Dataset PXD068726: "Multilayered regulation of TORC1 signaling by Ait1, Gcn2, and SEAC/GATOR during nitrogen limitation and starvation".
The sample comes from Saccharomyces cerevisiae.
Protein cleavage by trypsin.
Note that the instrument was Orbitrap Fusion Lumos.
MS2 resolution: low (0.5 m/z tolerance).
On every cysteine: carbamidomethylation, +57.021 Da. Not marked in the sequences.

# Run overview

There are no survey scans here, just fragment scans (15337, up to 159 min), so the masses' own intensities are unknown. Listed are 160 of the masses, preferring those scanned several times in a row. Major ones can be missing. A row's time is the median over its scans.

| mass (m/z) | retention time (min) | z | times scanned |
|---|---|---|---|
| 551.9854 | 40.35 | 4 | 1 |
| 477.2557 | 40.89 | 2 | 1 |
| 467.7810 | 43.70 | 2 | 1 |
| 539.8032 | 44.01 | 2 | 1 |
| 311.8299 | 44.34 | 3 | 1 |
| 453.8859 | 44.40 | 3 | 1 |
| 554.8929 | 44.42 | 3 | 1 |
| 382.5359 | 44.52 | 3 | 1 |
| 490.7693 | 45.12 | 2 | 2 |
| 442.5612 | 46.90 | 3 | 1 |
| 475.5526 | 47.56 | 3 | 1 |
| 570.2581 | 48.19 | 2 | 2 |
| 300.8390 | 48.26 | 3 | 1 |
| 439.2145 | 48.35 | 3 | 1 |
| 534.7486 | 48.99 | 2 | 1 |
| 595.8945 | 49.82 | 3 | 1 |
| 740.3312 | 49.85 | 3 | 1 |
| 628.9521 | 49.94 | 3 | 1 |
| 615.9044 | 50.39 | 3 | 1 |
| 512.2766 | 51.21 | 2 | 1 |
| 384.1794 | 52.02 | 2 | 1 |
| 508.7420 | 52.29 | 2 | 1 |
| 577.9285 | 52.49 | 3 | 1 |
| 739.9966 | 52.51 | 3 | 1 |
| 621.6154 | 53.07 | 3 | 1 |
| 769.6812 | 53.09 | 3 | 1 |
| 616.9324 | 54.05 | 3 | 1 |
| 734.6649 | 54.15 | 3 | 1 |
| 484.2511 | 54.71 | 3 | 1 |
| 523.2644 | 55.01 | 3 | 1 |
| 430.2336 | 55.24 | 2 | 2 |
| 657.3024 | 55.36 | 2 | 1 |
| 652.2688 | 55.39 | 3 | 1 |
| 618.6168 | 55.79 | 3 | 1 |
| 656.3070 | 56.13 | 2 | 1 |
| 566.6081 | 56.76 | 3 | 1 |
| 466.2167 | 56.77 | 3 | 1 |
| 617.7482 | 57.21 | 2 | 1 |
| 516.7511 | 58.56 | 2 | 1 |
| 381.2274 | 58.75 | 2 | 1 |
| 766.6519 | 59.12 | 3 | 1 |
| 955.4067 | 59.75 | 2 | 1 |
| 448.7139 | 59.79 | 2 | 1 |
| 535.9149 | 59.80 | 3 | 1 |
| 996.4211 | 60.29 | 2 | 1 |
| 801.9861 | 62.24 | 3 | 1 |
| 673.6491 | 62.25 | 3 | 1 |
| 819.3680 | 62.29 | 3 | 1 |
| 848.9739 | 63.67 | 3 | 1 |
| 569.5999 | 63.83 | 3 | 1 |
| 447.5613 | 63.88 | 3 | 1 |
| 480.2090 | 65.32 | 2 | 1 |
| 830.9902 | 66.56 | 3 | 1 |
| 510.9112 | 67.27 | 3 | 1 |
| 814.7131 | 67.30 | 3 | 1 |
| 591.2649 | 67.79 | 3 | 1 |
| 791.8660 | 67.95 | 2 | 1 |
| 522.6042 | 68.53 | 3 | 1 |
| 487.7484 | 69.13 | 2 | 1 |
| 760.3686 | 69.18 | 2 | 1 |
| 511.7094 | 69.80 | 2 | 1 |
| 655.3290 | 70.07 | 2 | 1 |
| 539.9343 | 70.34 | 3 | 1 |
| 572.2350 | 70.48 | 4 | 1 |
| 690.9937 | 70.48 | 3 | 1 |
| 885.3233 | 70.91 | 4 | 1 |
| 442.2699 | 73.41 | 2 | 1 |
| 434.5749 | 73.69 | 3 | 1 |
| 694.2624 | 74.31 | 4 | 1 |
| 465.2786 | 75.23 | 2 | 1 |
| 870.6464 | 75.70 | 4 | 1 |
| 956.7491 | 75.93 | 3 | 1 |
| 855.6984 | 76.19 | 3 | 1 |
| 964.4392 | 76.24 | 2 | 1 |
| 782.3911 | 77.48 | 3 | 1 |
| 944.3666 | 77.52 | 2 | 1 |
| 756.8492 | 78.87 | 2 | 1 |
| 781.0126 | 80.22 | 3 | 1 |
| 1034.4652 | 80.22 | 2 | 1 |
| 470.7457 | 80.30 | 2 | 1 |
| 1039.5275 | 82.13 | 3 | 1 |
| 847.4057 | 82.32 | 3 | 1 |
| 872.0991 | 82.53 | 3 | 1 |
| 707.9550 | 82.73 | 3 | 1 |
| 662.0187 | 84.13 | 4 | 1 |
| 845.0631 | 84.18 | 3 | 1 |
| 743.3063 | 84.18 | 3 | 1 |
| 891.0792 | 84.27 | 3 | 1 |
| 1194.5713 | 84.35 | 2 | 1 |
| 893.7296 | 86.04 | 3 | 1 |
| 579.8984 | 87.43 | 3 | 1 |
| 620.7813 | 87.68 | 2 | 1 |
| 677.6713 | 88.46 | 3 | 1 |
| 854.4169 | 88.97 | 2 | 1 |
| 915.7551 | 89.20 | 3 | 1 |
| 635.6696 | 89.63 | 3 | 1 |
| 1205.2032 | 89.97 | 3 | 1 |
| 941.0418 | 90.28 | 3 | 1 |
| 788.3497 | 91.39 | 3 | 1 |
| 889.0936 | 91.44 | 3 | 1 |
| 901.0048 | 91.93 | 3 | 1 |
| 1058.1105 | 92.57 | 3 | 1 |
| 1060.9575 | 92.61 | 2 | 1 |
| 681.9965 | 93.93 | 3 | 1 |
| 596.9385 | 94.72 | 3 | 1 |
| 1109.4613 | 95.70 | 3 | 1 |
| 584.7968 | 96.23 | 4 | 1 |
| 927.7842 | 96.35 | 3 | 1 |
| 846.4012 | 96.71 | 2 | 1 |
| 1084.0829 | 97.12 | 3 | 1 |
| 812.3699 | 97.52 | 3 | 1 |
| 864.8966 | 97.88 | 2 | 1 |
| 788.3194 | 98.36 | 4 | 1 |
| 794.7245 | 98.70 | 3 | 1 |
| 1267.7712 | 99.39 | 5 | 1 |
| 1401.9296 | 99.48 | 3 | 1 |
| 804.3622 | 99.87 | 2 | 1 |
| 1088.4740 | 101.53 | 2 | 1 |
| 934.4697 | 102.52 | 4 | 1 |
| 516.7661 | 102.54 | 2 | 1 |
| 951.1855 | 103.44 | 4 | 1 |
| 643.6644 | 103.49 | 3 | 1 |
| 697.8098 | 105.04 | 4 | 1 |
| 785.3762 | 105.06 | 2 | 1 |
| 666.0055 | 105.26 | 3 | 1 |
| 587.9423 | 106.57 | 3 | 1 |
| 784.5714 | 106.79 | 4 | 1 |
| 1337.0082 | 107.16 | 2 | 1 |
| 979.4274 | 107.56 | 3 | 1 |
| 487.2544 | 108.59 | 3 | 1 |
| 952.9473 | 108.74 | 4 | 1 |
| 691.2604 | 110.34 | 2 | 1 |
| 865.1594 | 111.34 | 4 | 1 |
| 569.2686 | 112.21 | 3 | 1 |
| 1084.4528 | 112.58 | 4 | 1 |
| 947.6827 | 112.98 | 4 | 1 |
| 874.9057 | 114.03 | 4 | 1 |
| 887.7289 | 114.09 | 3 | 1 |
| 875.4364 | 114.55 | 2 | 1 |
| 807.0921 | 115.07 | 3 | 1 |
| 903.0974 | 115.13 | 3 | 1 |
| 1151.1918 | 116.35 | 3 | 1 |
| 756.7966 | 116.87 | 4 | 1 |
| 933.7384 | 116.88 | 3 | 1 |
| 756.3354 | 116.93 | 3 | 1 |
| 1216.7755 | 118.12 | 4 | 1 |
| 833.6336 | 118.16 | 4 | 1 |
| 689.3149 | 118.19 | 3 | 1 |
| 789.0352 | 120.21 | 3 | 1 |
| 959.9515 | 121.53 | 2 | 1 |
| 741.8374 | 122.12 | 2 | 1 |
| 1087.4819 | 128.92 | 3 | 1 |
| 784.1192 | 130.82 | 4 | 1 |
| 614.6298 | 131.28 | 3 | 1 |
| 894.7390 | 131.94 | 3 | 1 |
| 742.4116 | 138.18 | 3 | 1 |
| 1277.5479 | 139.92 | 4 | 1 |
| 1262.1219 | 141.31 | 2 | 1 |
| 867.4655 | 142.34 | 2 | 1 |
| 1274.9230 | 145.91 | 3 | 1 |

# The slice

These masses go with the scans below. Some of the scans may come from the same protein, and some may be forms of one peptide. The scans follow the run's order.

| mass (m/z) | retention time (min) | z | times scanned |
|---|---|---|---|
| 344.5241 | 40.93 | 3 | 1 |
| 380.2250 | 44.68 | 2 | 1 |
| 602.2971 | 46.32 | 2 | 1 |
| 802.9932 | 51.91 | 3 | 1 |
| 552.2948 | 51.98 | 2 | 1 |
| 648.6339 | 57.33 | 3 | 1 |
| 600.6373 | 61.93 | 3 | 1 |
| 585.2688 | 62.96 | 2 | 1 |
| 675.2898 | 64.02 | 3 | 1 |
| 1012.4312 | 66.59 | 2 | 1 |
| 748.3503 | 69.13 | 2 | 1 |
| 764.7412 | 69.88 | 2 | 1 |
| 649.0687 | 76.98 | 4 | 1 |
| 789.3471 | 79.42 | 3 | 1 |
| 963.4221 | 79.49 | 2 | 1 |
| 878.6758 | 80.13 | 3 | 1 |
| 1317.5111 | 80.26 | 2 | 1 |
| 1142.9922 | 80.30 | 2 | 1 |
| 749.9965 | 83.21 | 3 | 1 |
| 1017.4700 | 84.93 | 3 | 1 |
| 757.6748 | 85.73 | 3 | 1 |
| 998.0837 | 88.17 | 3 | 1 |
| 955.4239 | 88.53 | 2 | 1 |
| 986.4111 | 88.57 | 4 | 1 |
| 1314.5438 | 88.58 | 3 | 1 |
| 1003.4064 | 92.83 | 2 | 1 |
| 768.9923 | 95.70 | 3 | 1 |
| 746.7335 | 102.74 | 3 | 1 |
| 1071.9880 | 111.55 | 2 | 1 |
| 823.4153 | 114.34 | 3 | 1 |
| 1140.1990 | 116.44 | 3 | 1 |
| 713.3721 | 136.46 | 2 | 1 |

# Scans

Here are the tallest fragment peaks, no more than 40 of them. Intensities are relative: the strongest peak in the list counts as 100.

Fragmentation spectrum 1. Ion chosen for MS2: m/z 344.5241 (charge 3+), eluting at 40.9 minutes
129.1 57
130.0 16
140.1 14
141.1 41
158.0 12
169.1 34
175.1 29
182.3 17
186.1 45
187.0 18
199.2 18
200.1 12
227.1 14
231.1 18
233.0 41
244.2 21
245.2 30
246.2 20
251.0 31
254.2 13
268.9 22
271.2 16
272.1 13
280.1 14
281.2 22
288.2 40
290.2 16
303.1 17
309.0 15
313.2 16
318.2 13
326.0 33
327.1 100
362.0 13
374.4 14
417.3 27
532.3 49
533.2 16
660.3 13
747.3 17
Peak assignments: [(158.0, "a2 or y1-NH3"), (169.1, "b2-NH3"), (175.1, "y1"), (186.1, "b2"), (251.0, "b5²⁺"), (271.2, "y2-NH3"), (288.2, "y2"), (374.4, "y6²⁺"), (417.3, "y3"), (532.3, "y4"), (533.2, "y4 isotope"), (660.3, "y5"), (747.3, "y6")]
Sequence: ANVSKDELR, very strong

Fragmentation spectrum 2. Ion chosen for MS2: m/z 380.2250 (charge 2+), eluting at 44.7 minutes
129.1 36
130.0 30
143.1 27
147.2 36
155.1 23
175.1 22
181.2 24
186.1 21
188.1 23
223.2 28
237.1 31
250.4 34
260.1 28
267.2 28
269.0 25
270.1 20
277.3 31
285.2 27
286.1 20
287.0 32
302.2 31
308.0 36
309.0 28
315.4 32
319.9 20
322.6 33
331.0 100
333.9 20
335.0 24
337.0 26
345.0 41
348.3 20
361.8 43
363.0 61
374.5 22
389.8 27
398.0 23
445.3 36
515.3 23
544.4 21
Peak assignments: [(129.1, "y1-H2O"), (147.2, "y1"), (188.1, "a2"), (223.2, "y4²⁺"), (260.1, "y2"), (315.4, "b3"), (374.5, "y3"), (445.3, "y4"), (544.4, "y5")]
Sequence: NTVANLK, moderate

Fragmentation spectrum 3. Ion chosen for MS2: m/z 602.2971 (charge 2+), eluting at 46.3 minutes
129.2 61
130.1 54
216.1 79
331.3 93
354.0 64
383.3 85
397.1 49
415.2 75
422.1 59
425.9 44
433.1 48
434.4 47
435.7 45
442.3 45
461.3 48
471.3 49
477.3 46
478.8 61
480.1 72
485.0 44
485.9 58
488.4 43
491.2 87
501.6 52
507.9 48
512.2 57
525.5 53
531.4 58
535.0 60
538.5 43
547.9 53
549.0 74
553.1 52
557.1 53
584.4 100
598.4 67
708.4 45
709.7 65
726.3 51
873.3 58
Peak assignments: [(129.2, "y1-H2O"), (216.1, "b2"), (331.3, "b3"), (397.1, "y3"), (598.4, "y5"), (726.3, "y6"), (873.3, "y7")]
Sequence: TNDFQSNHLK, very strong

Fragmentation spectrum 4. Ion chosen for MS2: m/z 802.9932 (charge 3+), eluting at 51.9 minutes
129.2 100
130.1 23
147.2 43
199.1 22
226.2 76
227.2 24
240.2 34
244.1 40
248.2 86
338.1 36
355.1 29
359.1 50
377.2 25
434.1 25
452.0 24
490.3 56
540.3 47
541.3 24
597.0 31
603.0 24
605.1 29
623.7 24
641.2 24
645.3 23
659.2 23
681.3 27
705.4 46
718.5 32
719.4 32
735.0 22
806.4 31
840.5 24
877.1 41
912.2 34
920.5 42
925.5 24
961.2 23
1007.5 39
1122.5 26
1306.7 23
Peak assignments: [(129.2, "y1-H2O"), (147.2, "y1"), (226.2, "b2-H2O"), (244.1, "b2"), (248.2, "y2"), (355.1, "b3-H2O"), (377.2, "y3"), (490.3, "y4"), (540.3, "b5-H2O"), (605.1, "y5"), (641.2, "b6-H2O or y17³⁺"), (645.3, "y11²⁺"), (659.2, "b6"), (719.4, "y6"), (806.4, "y7"), (912.2, "y17-H3PO4²⁺"), (920.5, "y8"), (925.5, "y16²⁺"), (961.2, "y17²⁺"), (1007.5, "y9"), (1122.5, "y10")]
Sequence: ENENATSEKDS(ph)DSNSNDLETK, weak; else ENENATS(ph)EKDSDSNSNDLETK, very weak; else ENENAT(ph)SEKDSDSNSNDLETK, very weak
Too few site-determining ions to place the modification firmly.

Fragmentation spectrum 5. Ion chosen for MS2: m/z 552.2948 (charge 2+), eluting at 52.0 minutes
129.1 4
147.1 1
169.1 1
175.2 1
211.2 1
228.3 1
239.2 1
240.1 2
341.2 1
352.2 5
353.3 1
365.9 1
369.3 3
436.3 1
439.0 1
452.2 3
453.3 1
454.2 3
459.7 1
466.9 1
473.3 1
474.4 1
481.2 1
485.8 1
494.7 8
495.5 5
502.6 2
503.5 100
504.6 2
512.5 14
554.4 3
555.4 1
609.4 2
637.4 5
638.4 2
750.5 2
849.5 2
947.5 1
Peak assignments: [(129.1, "a1"), (175.2, "y1"), (452.2, "b4-H3PO4"), (453.3, "b4-H3PO4 isotope"), (503.5, "precursor-H3PO4²⁺"), (554.4, "y6"), (555.4, "y6 isotope"), (750.5, "y8-H3PO4"), (849.5, "y9-H3PO4")]
Sequence: RVIT(ph)GGAPPR, very strong

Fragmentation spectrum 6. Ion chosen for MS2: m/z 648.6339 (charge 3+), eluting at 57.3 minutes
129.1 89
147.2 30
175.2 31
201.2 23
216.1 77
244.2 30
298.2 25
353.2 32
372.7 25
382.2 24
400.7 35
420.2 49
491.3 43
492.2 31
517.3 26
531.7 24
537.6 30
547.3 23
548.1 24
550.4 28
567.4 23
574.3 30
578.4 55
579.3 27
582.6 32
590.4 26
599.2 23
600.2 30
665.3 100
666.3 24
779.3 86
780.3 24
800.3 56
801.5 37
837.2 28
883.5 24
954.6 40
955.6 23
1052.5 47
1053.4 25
Peak assignments: [(175.2, "y1"), (216.1, "b2"), (382.2, "b4-H2O"), (420.2, "y4"), (491.3, "y5"), (574.3, "b11-H2O²⁺"), (578.4, "y6"), (579.3, "y6 isotope"), (590.4, "y12²⁺"), (665.3, "y7"), (666.3, "y7 isotope"), (779.3, "y8"), (780.3, "y8 isotope"), (1052.5, "b10"), (1053.4, "b10 isotope")]
Sequence: SKPSS(ph)PTATDINSSASASR, moderate; else SKPS(ph)SPTATDINSSASASR, very weak; else SKPSSPT(ph)ATDINSSASASR, very weak
Too few site-determining ions to place the modification firmly.

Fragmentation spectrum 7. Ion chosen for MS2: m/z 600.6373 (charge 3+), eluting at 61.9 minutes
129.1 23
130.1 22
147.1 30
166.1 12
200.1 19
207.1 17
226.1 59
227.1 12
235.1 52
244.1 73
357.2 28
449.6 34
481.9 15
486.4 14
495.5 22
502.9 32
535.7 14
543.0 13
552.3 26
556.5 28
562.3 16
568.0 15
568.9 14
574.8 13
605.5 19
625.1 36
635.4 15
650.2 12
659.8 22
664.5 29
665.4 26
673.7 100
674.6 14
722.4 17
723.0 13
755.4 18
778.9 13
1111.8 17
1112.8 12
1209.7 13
Peak assignments: [(129.1, "y1-H2O"), (147.1, "y1"), (226.1, "b2-H2O"), (244.1, "b2"), (357.2, "y3 or b3"), (556.5, "y11-H3PO4²⁺"), (568.0, "precursor-H3PO4³⁺"), (605.5, "y11²⁺"), (625.1, "y12-H3PO4²⁺"), (722.4, "b13²⁺ or y13²⁺"), (778.9, "y14²⁺ or b15-H3PO4²⁺"), (1209.7, "y11")]
Sequence: ENLPHSVAGTRNS(ph)PLK, moderate; else ENLPHSVAGT(ph)RNSPLK, very weak
Too few site-determining ions to place the modification firmly.

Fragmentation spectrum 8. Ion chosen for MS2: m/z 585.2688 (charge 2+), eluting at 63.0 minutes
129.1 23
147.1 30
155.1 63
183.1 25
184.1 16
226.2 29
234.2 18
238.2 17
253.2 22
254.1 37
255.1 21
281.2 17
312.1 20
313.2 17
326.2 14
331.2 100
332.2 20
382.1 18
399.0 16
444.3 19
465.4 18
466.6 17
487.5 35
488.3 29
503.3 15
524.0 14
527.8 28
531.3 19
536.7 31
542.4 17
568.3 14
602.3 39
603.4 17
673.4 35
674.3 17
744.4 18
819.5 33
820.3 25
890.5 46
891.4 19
Peak assignments: [(129.1, "y1-H2O"), (147.1, "y1"), (234.2, "y2"), (312.1, "b3"), (331.2, "y3"), (444.3, "y4"), (531.3, "y5"), (536.7, "precursor-H3PO4²⁺"), (568.3, "b6"), (602.3, "y6"), (603.4, "y6 isotope"), (673.4, "y7"), (674.3, "y7 isotope"), (744.4, "y8")]
Sequence: SGS(ph)NAAASLPSK, weak; else S(ph)GSNAAASLPSK, weak
Too few site-determining ions to place the modification firmly.

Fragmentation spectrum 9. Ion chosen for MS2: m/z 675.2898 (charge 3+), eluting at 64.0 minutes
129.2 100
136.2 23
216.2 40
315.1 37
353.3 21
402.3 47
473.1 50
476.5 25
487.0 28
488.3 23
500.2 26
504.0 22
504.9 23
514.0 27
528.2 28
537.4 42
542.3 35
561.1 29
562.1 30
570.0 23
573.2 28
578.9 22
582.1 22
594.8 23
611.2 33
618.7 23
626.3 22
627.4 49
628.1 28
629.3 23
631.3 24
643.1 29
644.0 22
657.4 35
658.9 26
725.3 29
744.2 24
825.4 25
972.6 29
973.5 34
Peak assignments: [(216.2, "b2"), (315.1, "y3-H3PO4"), (402.3, "y4-H3PO4"), (487.0, "b10²⁺"), (500.2, "y4"), (643.1, "precursor-H3PO4³⁺"), (825.4, "y7"), (972.6, "b10")]
Sequence: SKPSSPTATDINS(ph)SASAS(ph)R, very weak; else SKPSSPTATDINSS(ph)ASAS(ph)R, very weak; else SKPSS(ph)PTATDINSSASAS(ph)R, very weak; else SKPSSPTATDINS(ph)SAS(ph)ASR, very weak
Too few site-determining ions to place the modification firmly.

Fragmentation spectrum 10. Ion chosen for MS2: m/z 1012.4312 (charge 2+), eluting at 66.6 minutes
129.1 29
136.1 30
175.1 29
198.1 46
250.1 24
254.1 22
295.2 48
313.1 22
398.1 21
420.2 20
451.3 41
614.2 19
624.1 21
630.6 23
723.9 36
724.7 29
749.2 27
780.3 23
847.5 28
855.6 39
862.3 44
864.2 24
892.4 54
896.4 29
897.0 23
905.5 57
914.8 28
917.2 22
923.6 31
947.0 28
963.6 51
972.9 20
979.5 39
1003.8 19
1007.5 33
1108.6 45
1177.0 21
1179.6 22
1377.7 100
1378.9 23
Peak assignments: [(175.1, "y1"), (198.1, "b2-H3PO4"), (295.2, "b3-H3PO4"), (420.2, "y4"), (723.9, "y15-H3PO4²⁺ or b13²⁺"), (892.4, "y9"), (963.6, "precursor-H3PO4²⁺"), (1007.5, "y10"), (1108.6, "y11"), (1179.6, "y12"), (1377.7, "y14"), (1378.9, "y14 isotope")]
Sequence: S(ph)KPSS(ph)PTATDINSSASASR, weak; else SKPS(ph)S(ph)PTATDINSSASASR, very weak; else S(ph)KPS(ph)SPTATDINSSASASR, very weak
Too few site-determining ions to place the modification firmly.

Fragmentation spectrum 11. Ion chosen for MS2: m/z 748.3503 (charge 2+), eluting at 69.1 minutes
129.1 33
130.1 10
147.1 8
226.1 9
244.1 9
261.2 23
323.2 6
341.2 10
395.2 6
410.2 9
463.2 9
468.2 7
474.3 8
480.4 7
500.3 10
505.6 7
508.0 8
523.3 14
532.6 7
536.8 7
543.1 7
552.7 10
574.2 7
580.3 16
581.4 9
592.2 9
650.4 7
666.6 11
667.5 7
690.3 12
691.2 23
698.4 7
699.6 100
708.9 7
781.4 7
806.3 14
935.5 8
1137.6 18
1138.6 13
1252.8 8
Peak assignments: [(129.1, "a1"), (147.1, "y1"), (244.1, "y2-NH3"), (261.2, "y2"), (323.2, "b3-H2O"), (341.2, "b3"), (410.2, "b4-H3PO4"), (463.2, "y4"), (468.2, "b9-H3PO4²⁺"), (480.4, "a4"), (523.3, "b5-H3PO4"), (574.2, "y5-H2O"), (580.3, "b6-H3PO4"), (592.2, "y5"), (650.4, "a6"), (699.6, "precursor-H3PO4²⁺"), (806.3, "b8-H3PO4"), (935.5, "b9-H3PO4"), (1137.6, "b11-H3PO4"), (1138.6, "b11-H3PO4 isotope")]
Sequence: RALS(ph)LGPEESDNK, very strong

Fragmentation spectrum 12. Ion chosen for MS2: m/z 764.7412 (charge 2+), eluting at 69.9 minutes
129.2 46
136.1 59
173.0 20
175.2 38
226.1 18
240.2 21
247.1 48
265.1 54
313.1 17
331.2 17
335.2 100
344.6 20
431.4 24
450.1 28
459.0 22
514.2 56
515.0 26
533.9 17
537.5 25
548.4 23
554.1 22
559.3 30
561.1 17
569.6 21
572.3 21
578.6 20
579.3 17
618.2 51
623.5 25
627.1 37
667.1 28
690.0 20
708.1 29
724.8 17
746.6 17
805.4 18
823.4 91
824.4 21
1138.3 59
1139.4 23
Peak assignments: [(136.1, "imm. Y"), (175.2, "y1"), (265.1, "a2"), (335.2, "y2"), (450.1, "y3"), (579.3, "y4"), (805.4, "y6-H2O"), (823.4, "y6"), (824.4, "y6 isotope"), (1138.3, "y9-H3PO4"), (1139.4, "y9-H3PO4 isotope")]
Sequence: EYDS(ph)MDEEDCR, strong

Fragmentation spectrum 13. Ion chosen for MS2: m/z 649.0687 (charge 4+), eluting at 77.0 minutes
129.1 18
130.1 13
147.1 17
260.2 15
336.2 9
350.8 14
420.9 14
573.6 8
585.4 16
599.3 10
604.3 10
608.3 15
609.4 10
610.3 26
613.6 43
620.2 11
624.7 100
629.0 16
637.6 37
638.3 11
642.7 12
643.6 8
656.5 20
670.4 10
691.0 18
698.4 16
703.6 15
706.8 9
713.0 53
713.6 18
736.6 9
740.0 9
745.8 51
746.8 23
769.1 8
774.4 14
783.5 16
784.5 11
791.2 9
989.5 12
Peak assignments: no assignments
Sequence: no confident match

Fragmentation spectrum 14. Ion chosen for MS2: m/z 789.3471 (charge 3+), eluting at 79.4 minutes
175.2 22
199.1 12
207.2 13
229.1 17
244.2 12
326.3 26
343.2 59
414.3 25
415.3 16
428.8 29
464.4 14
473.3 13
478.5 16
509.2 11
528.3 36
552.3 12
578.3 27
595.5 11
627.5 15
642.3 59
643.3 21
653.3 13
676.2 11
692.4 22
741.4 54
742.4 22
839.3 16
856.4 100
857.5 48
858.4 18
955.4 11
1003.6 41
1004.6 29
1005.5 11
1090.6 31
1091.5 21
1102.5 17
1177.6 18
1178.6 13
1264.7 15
Peak assignments: [(175.2, "y1"), (229.1, "y2-NH3"), (244.2, "b2"), (326.3, "y3-NH3"), (343.2, "y3"), (414.3, "y4"), (428.8, "y8²⁺ or b7-H2O²⁺"), (509.2, "b4"), (528.3, "y5"), (578.3, "b5-H3PO4"), (595.5, "b10²⁺"), (642.3, "y6"), (643.3, "y6 isotope"), (676.2, "b5"), (741.4, "y7"), (742.4, "y7 isotope"), (856.4, "y8"), (857.5, "y8 isotope"), (955.4, "b8-H2O"), (1003.6, "y9"), (1004.6, "y9 isotope"), (1090.6, "y10"), (1102.5, "b9"), (1177.6, "y11"), (1178.6, "y11 isotope"), (1264.7, "y12")]
Sequence: NEQHS(ph)PTVESSSFDVNNAPAR, very strong

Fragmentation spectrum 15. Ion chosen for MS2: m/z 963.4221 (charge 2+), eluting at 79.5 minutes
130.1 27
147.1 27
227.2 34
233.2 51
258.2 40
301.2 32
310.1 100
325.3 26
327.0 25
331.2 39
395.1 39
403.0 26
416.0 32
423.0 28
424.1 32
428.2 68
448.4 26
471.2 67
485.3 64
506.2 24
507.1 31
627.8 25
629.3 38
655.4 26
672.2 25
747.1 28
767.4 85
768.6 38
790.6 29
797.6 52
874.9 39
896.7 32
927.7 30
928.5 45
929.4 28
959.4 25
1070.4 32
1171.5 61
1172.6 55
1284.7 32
Peak assignments: [(130.1, "y1-NH3"), (147.1, "y1"), (331.2, "y3"), (416.0, "b3"), (428.2, "y4"), (485.3, "y5"), (747.1, "y15-H2O²⁺"), (767.4, "y8"), (797.6, "y16-H3PO4²⁺"), (1070.4, "y11"), (1171.5, "y12"), (1172.6, "y12 isotope"), (1284.7, "y13")]
Sequence: SM(ox)T(ph)PEITSSEPANGPPSK, moderate; else S(ph)M(ox)TPEITSSEPANGPPSK, very weak
Too few site-determining ions to place the modification firmly.

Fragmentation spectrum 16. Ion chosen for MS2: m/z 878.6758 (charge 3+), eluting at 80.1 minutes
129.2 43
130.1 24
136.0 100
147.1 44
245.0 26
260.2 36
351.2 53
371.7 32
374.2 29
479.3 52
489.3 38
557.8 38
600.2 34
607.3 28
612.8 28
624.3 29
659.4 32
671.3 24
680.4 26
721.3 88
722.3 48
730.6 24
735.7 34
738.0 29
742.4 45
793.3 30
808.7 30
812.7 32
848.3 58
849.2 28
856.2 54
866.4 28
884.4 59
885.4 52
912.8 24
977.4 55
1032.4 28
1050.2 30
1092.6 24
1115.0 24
Peak assignments: [(136.0, "imm. Y"), (147.1, "y1"), (245.0, "y4²⁺"), (260.2, "y2"), (351.2, "b4"), (374.2, "y3"), (479.3, "b5"), (489.3, "y4"), (607.3, "b6"), (721.3, "b7"), (722.3, "b7 isotope"), (848.3, "y7"), (849.2, "y7 isotope"), (866.4, "b8-H2O"), (884.4, "b8"), (977.4, "y8")]
Sequence: AAAHQQNYFNDS(ph)DDEDDEDNIK, very strong

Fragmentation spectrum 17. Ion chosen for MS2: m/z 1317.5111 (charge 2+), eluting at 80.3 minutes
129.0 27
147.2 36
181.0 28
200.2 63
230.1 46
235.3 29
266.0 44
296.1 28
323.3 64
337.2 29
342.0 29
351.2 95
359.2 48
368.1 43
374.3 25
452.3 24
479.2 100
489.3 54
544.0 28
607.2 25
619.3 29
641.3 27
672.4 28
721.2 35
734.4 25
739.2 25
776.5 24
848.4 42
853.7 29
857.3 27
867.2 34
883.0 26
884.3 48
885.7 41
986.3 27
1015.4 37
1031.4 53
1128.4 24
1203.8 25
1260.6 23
Same neutral mass as scan 16, at another charge and at about the same time. Recurring here: scan 16's b5, b6, b7, b8, y1, y3, y4 and y7.
Peak assignments: [(129.0, "y1-H2O"), (147.2, "y1"), (351.2, "b4"), (374.3, "y3"), (479.2, "b5"), (489.3, "y4"), (607.2, "b6"), (721.2, "b7"), (848.4, "y7"), (884.3, "b8"), (1031.4, "b9"), (1128.4, "b10-NH3"), (1260.6, "b11")]
Sequence: AAAHQQNYFNDS(ph)DDEDDEDNIK, very strong

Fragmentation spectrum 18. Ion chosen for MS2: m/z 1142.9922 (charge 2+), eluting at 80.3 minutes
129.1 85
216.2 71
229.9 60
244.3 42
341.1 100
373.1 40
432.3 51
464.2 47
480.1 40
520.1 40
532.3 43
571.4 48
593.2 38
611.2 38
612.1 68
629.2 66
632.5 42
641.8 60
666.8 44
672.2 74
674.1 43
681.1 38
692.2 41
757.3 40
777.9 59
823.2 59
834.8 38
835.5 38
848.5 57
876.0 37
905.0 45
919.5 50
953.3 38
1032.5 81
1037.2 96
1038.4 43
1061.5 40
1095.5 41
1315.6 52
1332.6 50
Peak assignments: [(229.9, "b2"), (432.3, "b4"), (629.2, "b6-H3PO4"), (632.5, "y5"), (666.8, "y12²⁺"), (848.5, "y7"), (919.5, "y8"), (953.3, "b8"), (1032.5, "y9"), (1037.2, "y19-H3PO4²⁺"), (1332.6, "y12")]
Sequence: NDDSKS(ph)PENADIAESEINTR, moderate; else NDDS(ph)KSPENADIAESEINTR, very weak
Too few site-determining ions to place the modification firmly.

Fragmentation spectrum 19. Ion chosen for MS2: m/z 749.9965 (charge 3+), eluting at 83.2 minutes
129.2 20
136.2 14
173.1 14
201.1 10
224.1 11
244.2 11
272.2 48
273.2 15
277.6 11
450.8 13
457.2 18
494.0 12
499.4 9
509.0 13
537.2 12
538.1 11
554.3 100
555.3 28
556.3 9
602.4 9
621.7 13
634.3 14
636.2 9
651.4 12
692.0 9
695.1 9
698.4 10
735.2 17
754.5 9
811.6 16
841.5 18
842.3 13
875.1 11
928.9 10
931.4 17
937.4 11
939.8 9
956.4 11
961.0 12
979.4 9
Peak assignments: [(201.1, "b2-H3PO4"), (272.2, "b3-H3PO4"), (457.2, "y4"), (537.2, "y5-NH3"), (554.3, "y5"), (555.3, "y5 isotope"), (754.5, "y7"), (811.6, "y15²⁺"), (841.5, "y8"), (939.8, "y17²⁺"), (956.4, "y9")]
Sequence: S(ph)MAQQLNDADHDSSIPPGQR via the M+1 peak, strong

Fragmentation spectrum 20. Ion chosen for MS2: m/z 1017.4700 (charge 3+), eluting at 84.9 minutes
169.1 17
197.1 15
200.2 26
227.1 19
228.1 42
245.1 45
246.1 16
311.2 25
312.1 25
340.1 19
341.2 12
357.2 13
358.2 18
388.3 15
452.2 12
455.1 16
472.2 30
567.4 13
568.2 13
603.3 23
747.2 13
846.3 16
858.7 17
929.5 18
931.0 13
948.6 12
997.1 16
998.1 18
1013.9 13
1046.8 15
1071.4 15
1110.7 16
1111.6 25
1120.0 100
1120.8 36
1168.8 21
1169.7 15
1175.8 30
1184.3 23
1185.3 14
Peak assignments: [(227.1, "b2-H2O"), (228.1, "y2-H2O"), (245.1, "b2"), (340.1, "b3-H2O"), (358.2, "b3"), (388.3, "y4"), (455.1, "b4-NH3"), (472.2, "b4"), (567.4, "b5-H2O"), (603.3, "y6"), (747.2, "y19³⁺"), (846.3, "y8"), (858.7, "y15-H3PO4²⁺"), (929.5, "y9-H3PO4"), (1013.9, "y17²⁺"), (1120.0, "y19²⁺"), (1168.8, "y20²⁺"), (1184.3, "y21-H3PO4²⁺")]
Sequence: EDINIEPVNPDEDEREKT(ph)QDNTAAVK via the M+1 peak, strong; else EDINIEPVNPDEDEREKTQDNT(ph)AAVK via the M+1 peak, very weak
Too few site-determining ions to place the modification firmly.

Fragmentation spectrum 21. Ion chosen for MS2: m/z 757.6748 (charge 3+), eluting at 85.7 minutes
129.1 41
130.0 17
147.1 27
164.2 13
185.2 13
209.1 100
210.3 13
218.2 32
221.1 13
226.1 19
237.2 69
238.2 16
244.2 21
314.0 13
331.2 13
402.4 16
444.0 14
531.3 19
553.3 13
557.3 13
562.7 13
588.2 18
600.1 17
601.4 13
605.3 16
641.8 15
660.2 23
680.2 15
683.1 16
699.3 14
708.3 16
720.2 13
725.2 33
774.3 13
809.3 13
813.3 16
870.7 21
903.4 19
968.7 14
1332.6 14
Peak assignments: [(129.1, "y1-H2O"), (147.1, "y1"), (209.1, "a2"), (218.2, "y2"), (237.2, "b2"), (331.2, "y3"), (402.4, "y4"), (531.3, "y5"), (553.3, "y10²⁺"), (660.2, "y6"), (680.2, "b5"), (774.3, "y7"), (870.7, "b14²⁺"), (903.4, "y8"), (968.7, "y17-H3PO4²⁺")]
Sequence: HVT(ph)FDKLDESDENEEALAK via the M+1 peak, weak; else HVTFDKLDES(ph)DENEEALAK via the M+1 peak, weak
Too few site-determining ions to place the modification firmly.

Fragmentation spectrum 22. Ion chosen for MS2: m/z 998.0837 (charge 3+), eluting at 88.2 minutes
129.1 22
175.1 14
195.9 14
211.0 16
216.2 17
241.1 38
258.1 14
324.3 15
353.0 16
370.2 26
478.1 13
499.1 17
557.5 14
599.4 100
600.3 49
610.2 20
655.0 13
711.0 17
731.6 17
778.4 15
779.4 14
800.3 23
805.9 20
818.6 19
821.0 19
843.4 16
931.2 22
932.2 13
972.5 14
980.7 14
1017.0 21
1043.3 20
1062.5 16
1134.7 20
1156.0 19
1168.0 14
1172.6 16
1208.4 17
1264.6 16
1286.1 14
Peak assignments: [(175.1, "y1"), (241.1, "b3-H3PO4"), (258.1, "y2-H2O"), (370.2, "b4-H3PO4"), (499.1, "b5-H3PO4"), (599.4, "y5"), (600.3, "y5 isotope"), (843.4, "y7"), (972.5, "y8"), (1043.3, "y9"), (1062.5, "y18²⁺"), (1172.6, "y10")]
Sequence: S(ph)GNEEESGNEQVNHNDEAEEDPLLTR, moderate; else SGNEEES(ph)GNEQVNHNDEAEEDPLLTR, very weak
Too few site-determining ions to place the modification firmly.

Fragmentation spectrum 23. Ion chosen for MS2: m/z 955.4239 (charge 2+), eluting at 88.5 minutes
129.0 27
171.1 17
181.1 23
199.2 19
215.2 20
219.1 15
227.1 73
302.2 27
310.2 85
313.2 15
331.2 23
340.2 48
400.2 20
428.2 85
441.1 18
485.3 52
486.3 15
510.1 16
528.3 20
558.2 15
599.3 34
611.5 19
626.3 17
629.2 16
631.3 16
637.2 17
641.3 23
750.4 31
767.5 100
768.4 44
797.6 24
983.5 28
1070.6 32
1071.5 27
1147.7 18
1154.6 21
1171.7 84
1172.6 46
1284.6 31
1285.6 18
Peak assignments: [(129.0, "y1-H2O"), (219.1, "b2"), (302.2, "b3-H3PO4"), (313.2, "y3-H2O"), (331.2, "y3"), (400.2, "b3"), (428.2, "y4"), (485.3, "y5"), (486.3, "y5 isotope"), (528.3, "b5-H3PO4"), (599.3, "y6"), (626.3, "b5"), (641.3, "b6-H3PO4"), (750.4, "y8-NH3"), (767.5, "y8"), (768.4, "y8 isotope"), (797.6, "y16-H3PO4²⁺"), (983.5, "y10"), (1070.6, "y11"), (1071.5, "y11 isotope"), (1154.6, "y12-NH3"), (1171.7, "y12"), (1172.6, "y12 isotope"), (1284.6, "y13"), (1285.6, "y13 isotope")]
Sequence: SMT(ph)PEITSSEPANGPPSK, very strong

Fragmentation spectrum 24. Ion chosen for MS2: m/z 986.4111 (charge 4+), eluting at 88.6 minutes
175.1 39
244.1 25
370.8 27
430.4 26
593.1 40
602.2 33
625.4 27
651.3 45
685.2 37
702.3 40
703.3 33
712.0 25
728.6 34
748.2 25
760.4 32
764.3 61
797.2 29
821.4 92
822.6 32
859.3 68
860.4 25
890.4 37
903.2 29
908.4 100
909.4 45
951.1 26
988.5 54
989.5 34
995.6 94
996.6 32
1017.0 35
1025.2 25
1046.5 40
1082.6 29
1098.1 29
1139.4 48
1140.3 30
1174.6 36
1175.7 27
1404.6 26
Peak assignments: [(175.1, "y1"), (430.4, "b8²⁺"), (593.1, "y5"), (602.2, "b5"), (685.2, "b6-H2O"), (760.4, "b7"), (764.3, "y7"), (821.4, "y8"), (822.6, "y8 isotope"), (859.3, "b8"), (860.4, "b8 isotope"), (908.4, "y9"), (909.4, "y9 isotope"), (988.5, "b9"), (989.5, "b9 isotope"), (995.6, "y10"), (996.6, "y10 isotope"), (1082.6, "y11"), (1139.4, "y12"), (1140.3, "y12 isotope"), (1174.6, "b11"), (1175.7, "b11 isotope"), (1404.6, "b13")]
Sequence: TRDTQTGVEGETEIGS(ph)DEEDSIEDEGSSSGGNSTTER via the M+1 peak, weak; else TRDTQTGVEGETEIGSDEEDS(ph)IEDEGSSSGGNSTTER via the M+1 peak, very weak; else TRDTQTGVEGET(ph)EIGSDEEDSIEDEGSSSGGNSTTER via the M+1 peak, very weak
Too few site-determining ions to place the modification firmly.

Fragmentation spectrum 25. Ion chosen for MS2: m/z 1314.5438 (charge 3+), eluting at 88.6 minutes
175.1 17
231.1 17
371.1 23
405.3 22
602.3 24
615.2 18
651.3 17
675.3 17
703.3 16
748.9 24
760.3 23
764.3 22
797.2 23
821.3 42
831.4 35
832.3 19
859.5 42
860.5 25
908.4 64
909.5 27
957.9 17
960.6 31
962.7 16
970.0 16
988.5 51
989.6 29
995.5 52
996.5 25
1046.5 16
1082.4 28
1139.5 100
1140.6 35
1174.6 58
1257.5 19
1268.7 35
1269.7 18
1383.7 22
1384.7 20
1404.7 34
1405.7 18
Peak assignments: [(175.1, "y1"), (405.3, "y3"), (602.3, "b5"), (675.3, "a6"), (703.3, "b6"), (760.3, "b7"), (764.3, "y7"), (821.3, "y8"), (831.4, "b16²⁺"), (859.5, "b8"), (860.5, "b8 isotope"), (908.4, "y9"), (909.5, "y9 isotope"), (970.0, "y19-H3PO4²⁺"), (988.5, "b9"), (989.6, "b9 isotope"), (995.5, "y10"), (996.5, "y10 isotope"), (1082.4, "y11"), (1139.5, "y12"), (1140.6, "y12 isotope"), (1174.6, "b11"), (1257.5, "b12-H2O"), (1268.7, "y13"), (1383.7, "y14"), (1404.7, "b13"), (1405.7, "b13 isotope")]
Sequence: TRDTQTGVEGETEIGSDEEDS(ph)IEDEGSSSGGNSTTER, weak; else TRDTQTGVEGETEIGS(ph)DEEDSIEDEGSSSGGNSTTER, weak; else TRDTQTGVEGET(ph)EIGSDEEDSIEDEGSSSGGNSTTER, very weak
Too few site-determining ions to place the modification firmly.

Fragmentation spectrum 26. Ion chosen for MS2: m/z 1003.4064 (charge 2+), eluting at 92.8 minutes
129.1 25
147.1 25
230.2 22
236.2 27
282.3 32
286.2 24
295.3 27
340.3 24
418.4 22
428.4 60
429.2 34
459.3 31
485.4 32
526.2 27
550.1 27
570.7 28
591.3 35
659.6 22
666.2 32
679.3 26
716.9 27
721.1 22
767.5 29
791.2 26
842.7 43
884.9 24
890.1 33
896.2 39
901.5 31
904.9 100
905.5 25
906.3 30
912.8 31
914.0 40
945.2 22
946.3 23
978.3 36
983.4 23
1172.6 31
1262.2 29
Peak assignments: [(129.1, "y1-H2O"), (147.1, "y1"), (428.4, "y4"), (485.4, "y5"), (767.5, "y8"), (896.2, "y9"), (983.4, "y10")]
Sequence: S(ph)M(ox)T(ph)PEITSSEPANGPPSK, very weak; else SM(ox)T(ph)PEIT(ph)SSEPANGPPSK, very weak; else S(ph)M(ox)TPEIT(ph)SSEPANGPPSK, very weak; else S(ph)M(ox)TPEITS(ph)SEPANGPPSK, very weak
Too few site-determining ions to place the modification firmly.

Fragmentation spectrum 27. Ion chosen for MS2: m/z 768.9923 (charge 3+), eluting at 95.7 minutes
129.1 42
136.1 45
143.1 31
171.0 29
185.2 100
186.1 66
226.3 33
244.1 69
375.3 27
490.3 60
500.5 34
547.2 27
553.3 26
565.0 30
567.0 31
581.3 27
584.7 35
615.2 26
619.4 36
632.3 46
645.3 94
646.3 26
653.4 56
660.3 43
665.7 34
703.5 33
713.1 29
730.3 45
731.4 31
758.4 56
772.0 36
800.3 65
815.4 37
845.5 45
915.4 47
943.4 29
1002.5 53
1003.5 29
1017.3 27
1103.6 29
Peak assignments: [(129.1, "a1 or y1-H2O"), (136.1, "imm. Y"), (375.3, "y3"), (490.3, "y4"), (547.2, "b5-H3PO4"), (645.3, "b5"), (646.3, "b5 isotope"), (653.4, "y5"), (660.3, "b6-H3PO4"), (758.4, "b6"), (800.3, "y6"), (815.4, "b7"), (845.5, "b8-H3PO4"), (915.4, "y7"), (943.4, "b8"), (1002.5, "y8"), (1003.5, "y8 isotope"), (1103.6, "y9")]
Sequence: RS(ph)SSFLGQGDSTSDFYDNNK, moderate; else RSS(ph)SFLGQGDSTSDFYDNNK, very weak; else RSSS(ph)FLGQGDSTSDFYDNNK, very weak
Too few site-determining ions to place the modification firmly.

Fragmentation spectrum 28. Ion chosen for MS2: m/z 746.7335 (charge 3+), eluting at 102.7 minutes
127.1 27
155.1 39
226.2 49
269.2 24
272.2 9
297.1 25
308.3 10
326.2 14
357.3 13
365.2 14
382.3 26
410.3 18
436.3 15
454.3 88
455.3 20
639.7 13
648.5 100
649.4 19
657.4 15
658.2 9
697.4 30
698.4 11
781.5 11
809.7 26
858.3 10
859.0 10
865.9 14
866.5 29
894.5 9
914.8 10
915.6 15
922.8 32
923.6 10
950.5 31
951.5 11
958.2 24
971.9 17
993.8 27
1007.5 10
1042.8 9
Peak assignments: [(127.1, "a2"), (155.1, "b2"), (226.2, "b3"), (269.2, "a4"), (297.1, "b4"), (357.3, "y3"), (382.3, "a5"), (410.3, "b5"), (436.3, "y4-H2O"), (454.3, "y4"), (455.3, "y4 isotope"), (809.7, "y15-H3PO4²⁺"), (858.3, "y15²⁺"), (922.8, "y17-H3PO4²⁺"), (950.5, "y9"), (951.5, "y9 isotope"), (958.2, "y18-H3PO4²⁺"), (971.9, "y17²⁺"), (993.8, "y19-H3PO4²⁺"), (1042.8, "y19²⁺")]
Sequence: GPAALINNTRLS(ph)PNSPTPPLK, weak; else GPAALINNTRLSPNSPT(ph)PPLK, very weak; else GPAALINNTRLSPNS(ph)PTPPLK, very weak; else GPAALINNT(ph)RLSPNSPTPPLK, very weak
Too few site-determining ions to place the modification firmly.

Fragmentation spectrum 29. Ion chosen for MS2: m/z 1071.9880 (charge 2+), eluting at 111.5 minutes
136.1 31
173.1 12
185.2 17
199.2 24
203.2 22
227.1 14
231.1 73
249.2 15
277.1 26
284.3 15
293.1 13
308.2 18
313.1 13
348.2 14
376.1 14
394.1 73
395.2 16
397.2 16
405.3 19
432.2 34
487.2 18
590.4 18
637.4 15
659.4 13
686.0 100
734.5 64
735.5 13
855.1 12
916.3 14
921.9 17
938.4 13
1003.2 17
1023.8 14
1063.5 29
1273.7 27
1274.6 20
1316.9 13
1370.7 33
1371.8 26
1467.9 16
Peak assignments: [(136.1, "imm. Y"), (203.2, "a2"), (231.1, "b2"), (376.1, "b3-H2O"), (394.1, "b3"), (395.2, "b3 isotope"), (432.2, "y4-H3PO4"), (590.4, "y6-H3PO4"), (637.4, "y12-H3PO4²⁺"), (686.0, "y13-H3PO4²⁺"), (734.5, "y14-H3PO4²⁺"), (1273.7, "y12-H3PO4"), (1370.7, "y13-H3PO4"), (1467.9, "y14-H3PO4")]
Sequence: TEYLAPPPLSEEQASS(ph)TDK, weak; else TEYLAPPPLSEEQASST(ph)DK, very weak; else TEYLAPPPLSEEQAS(ph)STDK, very weak
Too few site-determining ions to place the modification firmly.

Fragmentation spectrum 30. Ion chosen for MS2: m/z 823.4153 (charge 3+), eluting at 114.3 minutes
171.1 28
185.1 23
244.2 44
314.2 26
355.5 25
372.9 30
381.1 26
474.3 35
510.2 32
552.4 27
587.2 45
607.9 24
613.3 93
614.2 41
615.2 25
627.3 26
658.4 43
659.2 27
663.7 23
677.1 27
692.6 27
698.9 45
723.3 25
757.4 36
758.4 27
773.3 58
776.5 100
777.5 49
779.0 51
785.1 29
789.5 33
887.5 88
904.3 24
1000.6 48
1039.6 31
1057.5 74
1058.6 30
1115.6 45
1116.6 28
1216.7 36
Peak assignments: [(185.1, "a2 or b3²⁺"), (474.3, "y4"), (613.3, "b5"), (614.2, "b5 isotope"), (627.3, "b10²⁺"), (658.4, "y6"), (677.1, "b11²⁺"), (698.9, "y13-H3PO4²⁺"), (776.5, "b6"), (777.5, "b6 isotope"), (887.5, "y8"), (1000.6, "y9"), (1057.5, "b9-H3PO4"), (1058.6, "b9-H3PO4 isotope"), (1115.6, "y10"), (1116.6, "y10 isotope"), (1216.7, "y11")]
Sequence: IVREDYPTT(ph)PTDINDALVISR, moderate; else IVREDYPT(ph)TPTDINDALVISR, very weak
Too few site-determining ions to place the modification firmly.

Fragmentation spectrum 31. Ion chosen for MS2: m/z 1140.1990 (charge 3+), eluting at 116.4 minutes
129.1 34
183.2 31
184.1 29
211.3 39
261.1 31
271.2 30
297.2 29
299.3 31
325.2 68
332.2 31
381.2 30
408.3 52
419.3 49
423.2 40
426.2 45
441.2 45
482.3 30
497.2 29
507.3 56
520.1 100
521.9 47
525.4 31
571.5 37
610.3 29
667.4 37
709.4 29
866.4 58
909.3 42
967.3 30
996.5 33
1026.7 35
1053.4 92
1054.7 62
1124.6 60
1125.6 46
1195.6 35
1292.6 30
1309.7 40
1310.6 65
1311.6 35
Peak assignments: [(129.1, "y1-H2O"), (261.1, "y2 or a3"), (271.2, "b3-H2O"), (332.2, "y3"), (419.3, "y4"), (667.4, "y6"), (996.5, "y9"), (1124.6, "y11"), (1125.6, "y11 isotope"), (1195.6, "y12"), (1292.6, "y13-NH3"), (1309.7, "y13")]
Sequence: SNSST(ph)PLNTVISTNNNSANINAAGSNQFTSANK, very weak; else S(ph)NSSTPLNTVISTNNNSANINAAGSNQFTSANK, very weak; else SNSSTPLNTVIS(ph)TNNNSANINAAGSNQFTSANK, very weak; else SNSSTPLNT(ph)VISTNNNSANINAAGSNQFTSANK, very weak
Too few site-determining ions to place the modification firmly.

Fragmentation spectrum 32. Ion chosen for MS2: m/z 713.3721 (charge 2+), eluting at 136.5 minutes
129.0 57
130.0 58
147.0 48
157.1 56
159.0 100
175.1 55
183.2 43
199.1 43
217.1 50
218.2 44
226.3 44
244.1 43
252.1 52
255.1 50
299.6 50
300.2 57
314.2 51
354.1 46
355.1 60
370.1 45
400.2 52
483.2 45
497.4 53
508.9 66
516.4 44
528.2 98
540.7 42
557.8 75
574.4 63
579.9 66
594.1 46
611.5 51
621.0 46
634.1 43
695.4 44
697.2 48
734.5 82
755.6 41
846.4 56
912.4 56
Peak assignments: [(129.0, "a1 or y1-H2O"), (147.0, "y1"), (528.2, "b4"), (574.4, "y5")]
Sequence: RGFS(ph)INPDIKAK, weak

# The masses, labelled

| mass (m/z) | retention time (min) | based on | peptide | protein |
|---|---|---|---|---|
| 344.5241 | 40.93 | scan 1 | ANVSKDELR | RPS24A |
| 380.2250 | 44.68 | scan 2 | NTVANLK (uncertain) | SSE1, if the peptide is right |
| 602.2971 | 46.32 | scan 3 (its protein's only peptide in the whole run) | TNDFQSNHLK | ARG3 (rests on one peptide) |
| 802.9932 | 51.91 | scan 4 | ENENATSEKDS(ph)DSNSNDLETK (site uncertain) | FKH2 |
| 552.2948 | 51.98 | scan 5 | RVIT(ph)GGAPPR | JIP4 |
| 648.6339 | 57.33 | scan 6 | SKPSS(ph)PTATDINSSASASR (site uncertain) | JIP4 |
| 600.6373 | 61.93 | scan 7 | ENLPHSVAGTRNS(ph)PLK (site uncertain) | DDC1 |
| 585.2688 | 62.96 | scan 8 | SGS(ph)NAAASLPSK (site uncertain) | RPC82 |
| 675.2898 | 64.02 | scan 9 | SKPSSPTATDINS(ph)SASAS(ph)R (only a guess) | JIP4, if the peptide is right |
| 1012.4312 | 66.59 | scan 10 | S(ph)KPSS(ph)PTATDINSSASASR (site uncertain) | JIP4 |
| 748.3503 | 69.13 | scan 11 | RALS(ph)LGPEESDNK | JIP4 |
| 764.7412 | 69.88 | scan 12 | EYDS(ph)MDEEDCR | CHD1 |
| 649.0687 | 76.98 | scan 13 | unknown | - |
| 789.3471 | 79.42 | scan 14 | NEQHS(ph)PTVESSSFDVNNAPAR | RCR2 |
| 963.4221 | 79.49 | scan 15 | SM(ox)T(ph)PEITSSEPANGPPSK (site uncertain) | CHD1 |
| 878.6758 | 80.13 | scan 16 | AAAHQQNYFNDS(ph)DDEDDEDNIK | CHD1 |
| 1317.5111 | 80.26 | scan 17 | AAAHQQNYFNDS(ph)DDEDDEDNIK | CHD1 |
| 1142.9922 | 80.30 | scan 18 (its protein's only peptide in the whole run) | NDDSKS(ph)PENADIAESEINTR (site uncertain) | FHL1 (rests on one peptide) |
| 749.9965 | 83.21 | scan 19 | S(ph)MAQQLNDADHDSSIPPGQR via the M+1 peak | JIP4 |
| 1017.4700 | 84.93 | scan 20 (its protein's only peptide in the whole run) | EDINIEPVNPDEDEREKT(ph)QDNTAAVK via the M+1 peak (site uncertain) | FHL1 (rests on one peptide) |
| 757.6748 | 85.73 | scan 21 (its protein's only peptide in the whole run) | HVT(ph)FDKLDESDENEEALAK via the M+1 peak (site uncertain) | BUD21 (rests on one peptide) |
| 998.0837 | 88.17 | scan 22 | S(ph)GNEEESGNEQVNHNDEAEEDPLLTR (site uncertain) | AKR1 |
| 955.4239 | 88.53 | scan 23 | SMT(ph)PEITSSEPANGPPSK | CHD1 |
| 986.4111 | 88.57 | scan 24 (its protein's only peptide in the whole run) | TRDTQTGVEGETEIGS(ph)DEEDSIEDEGSSSGGNSTTER via the M+1 peak (site uncertain) | BSD2 (rests on one peptide) |
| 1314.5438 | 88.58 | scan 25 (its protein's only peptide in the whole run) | TRDTQTGVEGETEIGSDEEDS(ph)IEDEGSSSGGNSTTER (site uncertain) | BSD2 (rests on one peptide) |
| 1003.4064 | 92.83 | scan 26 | S(ph)M(ox)T(ph)PEITSSEPANGPPSK (only a guess) | CHD1, if the peptide is right |
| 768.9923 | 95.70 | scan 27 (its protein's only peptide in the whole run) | RS(ph)SSFLGQGDSTSDFYDNNK (site uncertain) | APM4 (rests on one peptide) |
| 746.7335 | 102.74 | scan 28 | GPAALINNTRLS(ph)PNSPTPPLK (site uncertain) | CHD1 |
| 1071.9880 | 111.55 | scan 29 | TEYLAPPPLSEEQASS(ph)TDK (site uncertain) | RCR2 |
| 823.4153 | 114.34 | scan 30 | IVREDYPTT(ph)PTDINDALVISR (site uncertain) | JIP4 |
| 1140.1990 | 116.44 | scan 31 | SNSST(ph)PLNTVISTNNNSANINAAGSNQFTSANK (only a guess) | MIT1, if the peptide is right |
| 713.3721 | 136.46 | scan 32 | RGFS(ph)INPDIKAK (only a guess) | FKH2, if the peptide is right |

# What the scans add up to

- Scans 5, 6, 10, 11, 19 and 30: 5 peptides of Uncharacterized protein JIP4 (JIP4, Q03361). These scans cover residues 168-188, 357-369, 592-611, 659-668 and 705-723 of its 876 residues. Scan 9 may belong here too.
- Scans 12, 15, 16, 17, 23 and 28: 4 peptides of Chromo domain-containing protein 1 (CHD1, P32657). These scans cover residues 25-46, 1300-1317, 1325-1345 and 1369-1379 of its 1468 residues. Scan 26 may belong here too.
- Scans 14 and 29: 2 peptides of Protein RCR2 (RCR2, Q03446). These scans cover residues 129-147 and 185-205 of its 210 residues.
- Scans 18 and 20: 2 peptides of Pre-rRNA-processing protein FHL1 (FHL1, P39521). These scans cover residues 148-173 and 388-407 of its 936 residues.